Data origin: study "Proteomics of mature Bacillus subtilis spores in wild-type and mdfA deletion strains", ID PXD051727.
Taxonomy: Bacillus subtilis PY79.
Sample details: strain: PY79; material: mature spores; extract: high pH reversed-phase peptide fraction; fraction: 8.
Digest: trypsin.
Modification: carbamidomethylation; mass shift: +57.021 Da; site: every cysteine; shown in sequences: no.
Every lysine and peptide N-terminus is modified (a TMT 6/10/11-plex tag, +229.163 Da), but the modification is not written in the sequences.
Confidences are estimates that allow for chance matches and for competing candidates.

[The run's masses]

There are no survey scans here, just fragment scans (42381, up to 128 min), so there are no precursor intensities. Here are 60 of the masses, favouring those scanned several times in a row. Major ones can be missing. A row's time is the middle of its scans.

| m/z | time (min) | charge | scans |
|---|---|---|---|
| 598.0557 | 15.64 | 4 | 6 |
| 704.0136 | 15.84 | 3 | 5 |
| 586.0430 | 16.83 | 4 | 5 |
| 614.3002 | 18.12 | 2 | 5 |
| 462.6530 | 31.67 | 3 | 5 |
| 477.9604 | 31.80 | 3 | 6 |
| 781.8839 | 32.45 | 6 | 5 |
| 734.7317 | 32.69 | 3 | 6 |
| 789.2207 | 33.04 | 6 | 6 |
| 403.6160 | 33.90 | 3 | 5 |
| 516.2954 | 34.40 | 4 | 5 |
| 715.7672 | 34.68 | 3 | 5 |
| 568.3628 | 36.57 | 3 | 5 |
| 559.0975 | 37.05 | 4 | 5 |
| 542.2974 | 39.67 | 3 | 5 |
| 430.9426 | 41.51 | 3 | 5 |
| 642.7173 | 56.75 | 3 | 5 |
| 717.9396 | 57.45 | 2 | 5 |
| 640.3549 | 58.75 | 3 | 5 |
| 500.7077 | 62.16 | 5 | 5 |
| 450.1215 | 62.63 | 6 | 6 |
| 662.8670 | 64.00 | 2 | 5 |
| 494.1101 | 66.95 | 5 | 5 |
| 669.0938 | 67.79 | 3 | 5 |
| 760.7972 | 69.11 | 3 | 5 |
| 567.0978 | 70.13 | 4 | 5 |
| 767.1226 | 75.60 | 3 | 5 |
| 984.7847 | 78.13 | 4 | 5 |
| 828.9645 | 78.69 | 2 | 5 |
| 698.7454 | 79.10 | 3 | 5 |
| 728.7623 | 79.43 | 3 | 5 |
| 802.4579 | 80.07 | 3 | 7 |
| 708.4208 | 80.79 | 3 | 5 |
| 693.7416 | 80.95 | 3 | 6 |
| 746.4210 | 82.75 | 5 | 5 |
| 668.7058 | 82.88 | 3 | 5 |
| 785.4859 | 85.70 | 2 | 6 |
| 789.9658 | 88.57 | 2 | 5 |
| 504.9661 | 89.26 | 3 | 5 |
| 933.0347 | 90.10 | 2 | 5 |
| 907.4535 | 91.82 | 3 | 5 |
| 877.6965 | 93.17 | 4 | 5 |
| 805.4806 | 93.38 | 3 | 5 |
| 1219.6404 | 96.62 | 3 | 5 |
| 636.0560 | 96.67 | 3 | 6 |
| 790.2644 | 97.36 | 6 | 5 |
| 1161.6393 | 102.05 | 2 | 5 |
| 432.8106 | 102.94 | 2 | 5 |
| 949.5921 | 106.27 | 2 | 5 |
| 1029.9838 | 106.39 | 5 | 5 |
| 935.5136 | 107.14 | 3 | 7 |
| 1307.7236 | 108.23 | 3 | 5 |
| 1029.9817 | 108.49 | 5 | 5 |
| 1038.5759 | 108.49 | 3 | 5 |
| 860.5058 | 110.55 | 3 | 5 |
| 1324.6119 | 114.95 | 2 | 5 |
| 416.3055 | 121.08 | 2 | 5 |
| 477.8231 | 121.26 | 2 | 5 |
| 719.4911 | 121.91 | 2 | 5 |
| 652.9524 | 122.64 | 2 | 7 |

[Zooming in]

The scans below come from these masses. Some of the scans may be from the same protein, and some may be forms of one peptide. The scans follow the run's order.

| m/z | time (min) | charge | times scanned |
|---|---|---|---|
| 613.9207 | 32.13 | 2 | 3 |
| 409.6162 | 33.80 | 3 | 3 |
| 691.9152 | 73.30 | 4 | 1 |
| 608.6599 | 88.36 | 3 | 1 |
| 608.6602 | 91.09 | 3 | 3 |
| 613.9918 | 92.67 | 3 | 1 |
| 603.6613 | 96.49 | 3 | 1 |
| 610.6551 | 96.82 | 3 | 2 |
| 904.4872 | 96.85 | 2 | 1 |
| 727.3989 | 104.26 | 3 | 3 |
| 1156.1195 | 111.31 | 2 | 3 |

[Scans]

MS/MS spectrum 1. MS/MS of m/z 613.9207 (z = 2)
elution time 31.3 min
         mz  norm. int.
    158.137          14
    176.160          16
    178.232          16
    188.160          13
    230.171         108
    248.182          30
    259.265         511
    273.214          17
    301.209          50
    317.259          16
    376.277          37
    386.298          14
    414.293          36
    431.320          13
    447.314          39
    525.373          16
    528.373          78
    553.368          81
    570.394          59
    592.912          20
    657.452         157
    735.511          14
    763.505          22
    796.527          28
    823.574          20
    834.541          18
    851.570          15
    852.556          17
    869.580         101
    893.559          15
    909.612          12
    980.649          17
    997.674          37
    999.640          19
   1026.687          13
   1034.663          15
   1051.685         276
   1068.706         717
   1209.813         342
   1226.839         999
Fragment ions: 376.277: y(1) +K; 447.314: y(2) +A; 657.452: y(4) +PI; 301.209: b(1) +A; 414.293: b(2) +L; 570.394: b(3) +R; 851.570: b(6) +PIA; 796.527: y(5)-NH3; 909.612: y(6)-NH3; 553.368: b(3)-NH3; 763.505: b(5)-NH3; 834.541: b(6)-NH3; 273.214: a(1); 386.298: a(2); 823.574: a(6); 1226.839: precursor; 230.171: cleaved tag
Candidates: {"ALRPIAK": "probable, 90%"}
From: Glucose-6-phosphate 1-dehydrogenase (zwf, P54547)

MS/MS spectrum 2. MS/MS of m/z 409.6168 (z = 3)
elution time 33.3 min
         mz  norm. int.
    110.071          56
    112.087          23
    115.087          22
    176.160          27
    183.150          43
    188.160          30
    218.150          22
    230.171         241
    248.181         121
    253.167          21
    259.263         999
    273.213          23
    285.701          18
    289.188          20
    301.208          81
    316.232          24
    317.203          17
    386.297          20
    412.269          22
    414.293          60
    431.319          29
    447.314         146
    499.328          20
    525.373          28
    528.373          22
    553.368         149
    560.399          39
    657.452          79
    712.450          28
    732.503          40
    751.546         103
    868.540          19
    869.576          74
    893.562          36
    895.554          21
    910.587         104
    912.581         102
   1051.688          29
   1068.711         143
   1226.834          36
Same neutral mass as scan 1, in a different charge state, but 2 min later. Recurring here: that scan's b(1), b(2), y(2) and y(4).
Fragment ions: 447.314: y(2) +AK; 560.399: y(3) +I; 657.452: y(4) +P; 301.208: b(1) +A; 414.293: b(2) +L; 285.701: b(3)^2+ +R; 553.368: b(3)-NH3; 273.213: a(1); 386.297: a(2); 1226.834: precursor; 112.087: R-NH3 immonium; 230.171: cleaved tag
Candidates: {"ALRPIAK": "secure, 99%"}
From: Glucose-6-phosphate 1-dehydrogenase (zwf, P54547)

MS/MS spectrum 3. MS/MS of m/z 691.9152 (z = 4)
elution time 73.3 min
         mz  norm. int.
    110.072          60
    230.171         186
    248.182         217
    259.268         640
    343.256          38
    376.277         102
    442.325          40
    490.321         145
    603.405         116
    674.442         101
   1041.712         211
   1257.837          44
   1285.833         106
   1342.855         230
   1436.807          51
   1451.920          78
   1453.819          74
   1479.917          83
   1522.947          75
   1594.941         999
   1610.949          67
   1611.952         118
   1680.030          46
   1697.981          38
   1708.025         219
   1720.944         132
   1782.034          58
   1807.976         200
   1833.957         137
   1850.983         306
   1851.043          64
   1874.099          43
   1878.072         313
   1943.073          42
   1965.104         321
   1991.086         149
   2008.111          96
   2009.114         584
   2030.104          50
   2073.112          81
Fragment ions: 376.277: y(1) +K; 490.321: y(2) +N; 603.405: y(3) +L; 674.442: y(4) +A; 343.256: b(1) +L; 442.325: b(2) +V; 1041.712: b(5) +IEK; 1285.833: b(7) +PF; 1342.855: b(8) +G; 1479.917: b(9) +H; 1594.941: b(10) +D; 1708.025: b(11) +L; 1874.099: b(13)-H2O; 1257.837: a(7); 1451.920: a(9); 1680.030: a(11); 110.072: H immonium; 230.171: cleaved tag
Candidates: {"LVIEKPFGHDLPSAQALNK": "secure, 99%"}
From: Glucose-6-phosphate 1-dehydrogenase (zwf, P54547)

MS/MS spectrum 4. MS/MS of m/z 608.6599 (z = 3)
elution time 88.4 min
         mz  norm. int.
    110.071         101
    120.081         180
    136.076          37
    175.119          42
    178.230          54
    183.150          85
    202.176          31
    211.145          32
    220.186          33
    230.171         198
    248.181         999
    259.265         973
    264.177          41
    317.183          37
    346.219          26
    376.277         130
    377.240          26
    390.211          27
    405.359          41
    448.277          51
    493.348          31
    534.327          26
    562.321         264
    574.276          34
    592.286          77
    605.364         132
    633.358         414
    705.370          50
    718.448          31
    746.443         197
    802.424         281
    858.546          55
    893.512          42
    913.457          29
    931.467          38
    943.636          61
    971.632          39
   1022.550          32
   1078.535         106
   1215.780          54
Fragment ions: 175.119: y(1) +R; 390.211: y(3) +TN; 592.286: y(4) +W[+15.9949]; 705.370: y(5) +L; 802.424: y(6) +P; 931.467: y(7) +E; 1078.535: y(8) +F; 377.240: b(1) +F; 448.277: b(2) +A; 562.321: b(3) +N; 633.358: b(4) +A; 746.443: b(5) +I; 893.512: b(6) +F; 1022.550: b(7) +E; 574.276: y(4)-H2O; 913.457: y(7)-H2O; 534.327: a(3); 605.364: a(4); 718.448: a(5); 120.081: F immonium; 230.171: cleaved tag
Candidates: {"FANAIFEPLW[+15.9949]TNR": "probable, 90%"}
From: Glucose-6-phosphate 1-dehydrogenase (zwf, P54547)

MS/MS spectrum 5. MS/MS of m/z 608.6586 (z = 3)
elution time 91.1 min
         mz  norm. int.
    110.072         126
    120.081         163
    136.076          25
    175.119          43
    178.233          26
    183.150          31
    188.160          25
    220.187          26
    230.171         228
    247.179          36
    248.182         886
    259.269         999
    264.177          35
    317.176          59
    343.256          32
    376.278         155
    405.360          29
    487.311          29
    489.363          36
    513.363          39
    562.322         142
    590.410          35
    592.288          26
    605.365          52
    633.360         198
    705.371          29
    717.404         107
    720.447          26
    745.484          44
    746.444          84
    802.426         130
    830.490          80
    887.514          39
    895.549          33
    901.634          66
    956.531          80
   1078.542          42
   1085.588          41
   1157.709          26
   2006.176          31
The same precursor as scan 4, but 3 min later. The peaks in common include that scan's b(3), b(4), b(5), y(1), y(4), y(5), y(6) and y(8).
Fragment ions: 175.119: y(1) +R; 592.288: y(4) +W[+15.9949]TN; 705.371: y(5) +L; 802.426: y(6) +P; 1078.542: y(8) +FE; 562.322: b(3) +FAN; 633.360: b(4) +A; 746.444: b(5) +I; 605.365: a(4); 120.081: F immonium; 230.171: cleaved tag
Candidates: {"FANAIFEPLW[+15.9949]TNR": "favoured, 70%"}
From: Glucose-6-phosphate 1-dehydrogenase (zwf, P54547), if the peptide is right

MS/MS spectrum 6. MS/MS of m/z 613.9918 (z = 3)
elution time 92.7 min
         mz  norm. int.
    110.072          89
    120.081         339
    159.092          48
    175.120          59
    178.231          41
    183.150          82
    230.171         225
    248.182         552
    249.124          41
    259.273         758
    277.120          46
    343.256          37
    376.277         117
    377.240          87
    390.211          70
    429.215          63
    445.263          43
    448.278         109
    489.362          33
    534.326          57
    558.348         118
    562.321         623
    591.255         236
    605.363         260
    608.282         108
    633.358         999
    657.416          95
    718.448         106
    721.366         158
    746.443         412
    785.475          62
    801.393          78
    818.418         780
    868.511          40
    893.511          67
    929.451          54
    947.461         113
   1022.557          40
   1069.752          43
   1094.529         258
Compared with scan 4, this peptide measures about 16.00 Da heavier. Recurring here: that scan's b(2), b(3), b(4), b(5), b(6), b(7), y(1) and y(3). Shifted by that mass: that scan's y(4) to 608.282, y(5) to 721.366, y(6) to 818.418, y(7) to 947.461, y(8) to 1094.529.
Fragment ions: 175.120: y(1) +R; 390.211: y(3) +TN; 608.282: y(4) +W[+31.9898]; 721.366: y(5) +L; 818.418: y(6) +P; 947.461: y(7) +E; 1094.529: y(8) +F; 377.240: b(1) +F; 448.278: b(2) +A; 562.321: b(3) +N; 633.358: b(4) +A; 746.443: b(5) +I; 893.511: b(6) +F; 1022.557: b(7) +E; 591.255: y(4)-NH3; 801.393: y(6)-NH3; 929.451: y(7)-H2O; 534.326: a(3); 605.363: a(4); 718.448: a(5); 249.124: FE-CO internal; 277.120: FE internal; 429.215: PLW[+31.9898] internal; 120.081: F immonium; 159.092: W immonium; 230.171: cleaved tag
Candidates: {"FANAIFEPLW[+31.9898]TNR": "probable, 90%"}
From: Glucose-6-phosphate 1-dehydrogenase (zwf, P54547)

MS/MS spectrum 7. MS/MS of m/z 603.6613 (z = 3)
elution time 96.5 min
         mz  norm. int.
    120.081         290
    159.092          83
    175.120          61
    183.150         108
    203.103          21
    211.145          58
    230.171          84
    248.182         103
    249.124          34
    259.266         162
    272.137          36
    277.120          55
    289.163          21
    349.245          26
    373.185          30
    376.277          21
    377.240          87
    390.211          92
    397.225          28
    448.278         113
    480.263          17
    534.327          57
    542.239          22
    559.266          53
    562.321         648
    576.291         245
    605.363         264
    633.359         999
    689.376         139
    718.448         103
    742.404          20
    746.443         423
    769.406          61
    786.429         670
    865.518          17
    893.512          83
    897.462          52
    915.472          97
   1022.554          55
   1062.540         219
Fragment ions: 175.120: y(1) +R; 289.163: y(2) +N; 390.211: y(3) +T; 576.291: y(4) +W; 689.376: y(5) +L; 786.429: y(6) +P; 915.472: y(7) +E; 1062.540: y(8) +F; 377.240: b(1) +F; 448.278: b(2) +A; 562.321: b(3) +N; 633.359: b(4) +A; 746.443: b(5) +I; 893.512: b(6) +F; 1022.554: b(7) +E; 272.137: y(2)-NH3; 373.185: y(3)-NH3; 559.266: y(4)-NH3; 769.406: y(6)-NH3; 897.462: y(7)-H2O; 349.245: a(1); 534.327: a(3); 605.363: a(4); 718.448: a(5); 865.518: a(6); 183.150: PL-CO internal; 211.145: PL internal; 249.124: FE-CO internal; 277.120: FE internal; 397.225: PLW internal; 120.081: F immonium; 159.092: W immonium; 230.171: cleaved tag
Candidates: {"FANAIFEPLWTNR selected as M+1": "secure, 99%"}
From: Glucose-6-phosphate 1-dehydrogenase (zwf, P54547)

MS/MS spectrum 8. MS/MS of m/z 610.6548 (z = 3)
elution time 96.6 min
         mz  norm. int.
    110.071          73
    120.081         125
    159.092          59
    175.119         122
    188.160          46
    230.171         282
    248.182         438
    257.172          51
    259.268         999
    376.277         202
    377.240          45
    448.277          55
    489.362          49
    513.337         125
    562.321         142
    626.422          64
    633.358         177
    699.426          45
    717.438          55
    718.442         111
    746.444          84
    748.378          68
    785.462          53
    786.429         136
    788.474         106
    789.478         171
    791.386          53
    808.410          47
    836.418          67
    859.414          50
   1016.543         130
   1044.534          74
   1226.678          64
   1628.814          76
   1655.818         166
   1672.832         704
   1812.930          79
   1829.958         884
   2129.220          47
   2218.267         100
Against scan 4, the neutral mass is about 5.98 Da heavier. Shared peaks include that scan's b(1), b(2), b(3), b(4), b(5) and y(1).
Fragment ions: 175.119: y(1) +R; 786.429: y(6); 377.240: b(1) +F; 448.277: b(2) +A; 562.321: b(3) +N; 633.358: b(4) +A; 746.444: b(5) +I; 1044.534: b(7) +FE[+21.9819]; 1016.543: a(7); 1829.958: precursor; 120.081: F immonium; 159.092: W immonium; 230.171: cleaved tag
Candidates: {"FANAIFEPLWTNR plus a sodium ion in place of a proton (+21.982 Da), site not determined": "probable, 90%"}
From: Glucose-6-phosphate 1-dehydrogenase (zwf, P54547)

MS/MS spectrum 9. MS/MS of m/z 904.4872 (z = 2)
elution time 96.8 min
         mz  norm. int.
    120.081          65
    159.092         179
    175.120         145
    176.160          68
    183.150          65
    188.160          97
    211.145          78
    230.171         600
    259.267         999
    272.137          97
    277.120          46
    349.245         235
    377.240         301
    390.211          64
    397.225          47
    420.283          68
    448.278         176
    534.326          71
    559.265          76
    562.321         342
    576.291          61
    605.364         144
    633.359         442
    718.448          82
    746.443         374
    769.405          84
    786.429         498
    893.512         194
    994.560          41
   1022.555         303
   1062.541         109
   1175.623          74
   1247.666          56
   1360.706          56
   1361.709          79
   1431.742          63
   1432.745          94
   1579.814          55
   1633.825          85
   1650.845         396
Relative to scan 4, the neutral mass is about 16.00 Da lighter. Shared peaks include scan 4's b(2), b(3), b(4), b(5), b(6), b(7), y(1) and y(3). Shifted by that mass: scan 4's y(4) to 576.291, y(6) to 786.429, y(8) to 1062.541.
Fragment ions: 175.120: y(1) +R; 390.211: y(3) +TN; 576.291: y(4) +W; 786.429: y(6) +PL; 1062.541: y(8) +FE; 1175.623: y(9) +I; 1360.706: y(11) +NA; 1431.742: y(12) +A; 377.240: b(1) +F; 448.278: b(2) +A; 562.321: b(3) +N; 633.359: b(4) +A; 746.443: b(5) +I; 893.512: b(6) +F; 1022.555: b(7) +E; 272.137: y(2)-NH3; 559.265: y(4)-NH3; 769.405: y(6)-NH3; 349.245: a(1); 420.283: a(2); 534.326: a(3); 605.364: a(4); 718.448: a(5); 994.560: a(7); 183.150: PL-CO internal; 211.145: PL internal; 277.120: FE internal; 397.225: PLW internal; 120.081: F immonium; 159.092: W immonium; 230.171: cleaved tag; 1361.709: y(11) M+1; 1432.745: y(12) M+1
Candidates: {"FANAIFEPLWTNR": "secure, 99%"}
From: Glucose-6-phosphate 1-dehydrogenase (zwf, P54547)

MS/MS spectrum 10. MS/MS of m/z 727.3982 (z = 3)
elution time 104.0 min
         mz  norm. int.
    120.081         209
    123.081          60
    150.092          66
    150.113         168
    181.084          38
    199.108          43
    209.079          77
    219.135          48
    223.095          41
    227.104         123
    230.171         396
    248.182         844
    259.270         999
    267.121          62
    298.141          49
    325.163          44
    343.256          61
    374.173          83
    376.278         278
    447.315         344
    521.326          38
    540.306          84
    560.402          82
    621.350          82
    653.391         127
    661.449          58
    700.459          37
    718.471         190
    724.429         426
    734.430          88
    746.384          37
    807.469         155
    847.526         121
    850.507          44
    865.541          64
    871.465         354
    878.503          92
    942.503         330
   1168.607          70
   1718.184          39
Fragment ions: 376.278: y(1) +K; 447.315: y(2) +A; 560.402: y(3) +I; 661.449: y(4) +T; 718.471: y(5) +G; 865.541: y(6) +F; 540.306: b(2) +FY; 653.391: b(3) +L; 724.429: b(4) +A; 871.465: b(5) +M[+15.9949]; 942.503: b(6) +A; 1168.607: b(8) +PE; 700.459: y(5)-H2O; 847.526: y(6)-H2O; 807.469: b(5)-CH4SO; 878.503: b(6)-CH4SO; 199.108: PE-CO internal; 227.104: PE internal; 298.141: APE internal; 374.173: PEF internal; 120.081: F immonium; 230.171: cleaved tag
Candidates: {"FYLAM[+15.9949]APEFFGTIAK": "secure, 99%"}
From: Glucose-6-phosphate 1-dehydrogenase (zwf, P54547)

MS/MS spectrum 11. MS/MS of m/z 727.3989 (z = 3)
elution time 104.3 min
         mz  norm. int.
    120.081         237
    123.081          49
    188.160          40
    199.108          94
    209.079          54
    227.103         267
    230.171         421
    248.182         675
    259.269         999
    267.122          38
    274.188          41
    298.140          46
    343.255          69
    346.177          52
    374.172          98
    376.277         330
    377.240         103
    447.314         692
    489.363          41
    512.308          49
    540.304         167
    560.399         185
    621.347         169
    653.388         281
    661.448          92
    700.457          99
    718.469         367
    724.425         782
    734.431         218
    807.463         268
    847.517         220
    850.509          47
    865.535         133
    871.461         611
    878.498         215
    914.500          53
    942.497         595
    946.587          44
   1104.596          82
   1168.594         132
Same precursor as scan 10 and at about the same time. Shared peaks include that scan's b(6), b(8), y(1), y(2), y(3), y(4), y(5) and y(6).
Fragment ions: 376.277: y(1) +K; 447.314: y(2) +A; 560.399: y(3) +I; 661.448: y(4) +T; 718.469: y(5) +G; 865.535: y(6) +F; 377.240: b(1) +F; 540.304: b(2) +Y; 653.388: b(3) +L; 724.425: b(4) +A; 871.461: b(5) +M[+15.9949]; 942.497: b(6) +A; 1168.594: b(8) +PE; 700.457: y(5)-H2O; 807.463: b(5)-CH4SO; 878.498: b(6)-CH4SO; 1104.596: b(8)-CH4SO; 512.308: a(2); 914.500: a(6); 199.108: PE-CO internal; 227.103: PE internal; 298.140: APE internal; 374.172: PEF internal; 120.081: F immonium; 230.171: cleaved tag
Candidates: {"FYLAM[+15.9949]APEFFGTIAK": "secure, 99%"}
From: Glucose-6-phosphate 1-dehydrogenase (zwf, P54547)

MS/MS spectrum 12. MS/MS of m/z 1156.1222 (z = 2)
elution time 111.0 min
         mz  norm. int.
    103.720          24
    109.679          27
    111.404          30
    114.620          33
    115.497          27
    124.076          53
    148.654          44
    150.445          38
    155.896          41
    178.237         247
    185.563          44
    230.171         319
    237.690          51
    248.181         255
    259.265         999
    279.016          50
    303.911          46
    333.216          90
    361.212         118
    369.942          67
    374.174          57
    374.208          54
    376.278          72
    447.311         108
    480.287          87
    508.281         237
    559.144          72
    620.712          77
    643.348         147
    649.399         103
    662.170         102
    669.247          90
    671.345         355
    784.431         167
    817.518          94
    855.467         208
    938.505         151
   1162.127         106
Relative to scan 11, the neutral mass is about 131.05 Da heavier. The peaks in common include that scan's y(1) and y(2). Shifted by that mass: scan 11's b(2) to 671.345 (b(3) here), b(3) to 784.431 (b(4) here), b(4) to 855.467 (b(5) here).
Fragment ions: 376.278: y(1) +K; 447.311: y(2) +A; 361.212: b(1) +M; 508.281: b(2) +F; 671.345: b(3) +Y; 784.431: b(4) +L; 855.467: b(5) +A; 938.505: b(6)-CH4SO; 333.216: a(1); 480.287: a(2); 643.348: a(3); 374.174: PEF internal; 230.171: cleaved tag
Candidates: {"MFYLAM[+15.9949]APEFFGTIAK": "probable, 90%"}
From: Glucose-6-phosphate 1-dehydrogenase (zwf, P54547)

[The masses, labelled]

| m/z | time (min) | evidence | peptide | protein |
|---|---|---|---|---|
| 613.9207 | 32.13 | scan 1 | ALRPIAK | zwf |
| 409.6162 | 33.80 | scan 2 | ALRPIAK | zwf |
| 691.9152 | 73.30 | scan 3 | LVIEKPFGHDLPSAQALNK | zwf |
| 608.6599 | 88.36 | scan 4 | FANAIFEPLW[+15.9949]TNR | zwf |
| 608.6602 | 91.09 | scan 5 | FANAIFEPLW[+15.9949]TNR (uncertain) | zwf, if the peptide is right |
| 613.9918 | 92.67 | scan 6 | FANAIFEPLW[+31.9898]TNR | zwf |
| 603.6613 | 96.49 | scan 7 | FANAIFEPLWTNR selected as M+1 | zwf |
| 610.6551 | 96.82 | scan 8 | FANAIFEPLWTNR with a sodium ion in place of a proton (+21.982 Da); the site is not settled | zwf |
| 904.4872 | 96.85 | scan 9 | FANAIFEPLWTNR | zwf |
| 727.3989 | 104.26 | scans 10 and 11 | FYLAM[+15.9949]APEFFGTIAK | zwf |
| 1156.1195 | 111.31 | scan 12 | MFYLAM[+15.9949]APEFFGTIAK | zwf |

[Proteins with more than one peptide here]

- Scans 1, 2, 3, 4, 6, 7, 8, 9, 10, 11 and 12: 5 peptides of Glucose-6-phosphate 1-dehydrogenase (zwf, P54547). These scans cover residues 114-129, 145-163, 194-206 and 272-278 of its 489 residues. Scan 5 may belong here too.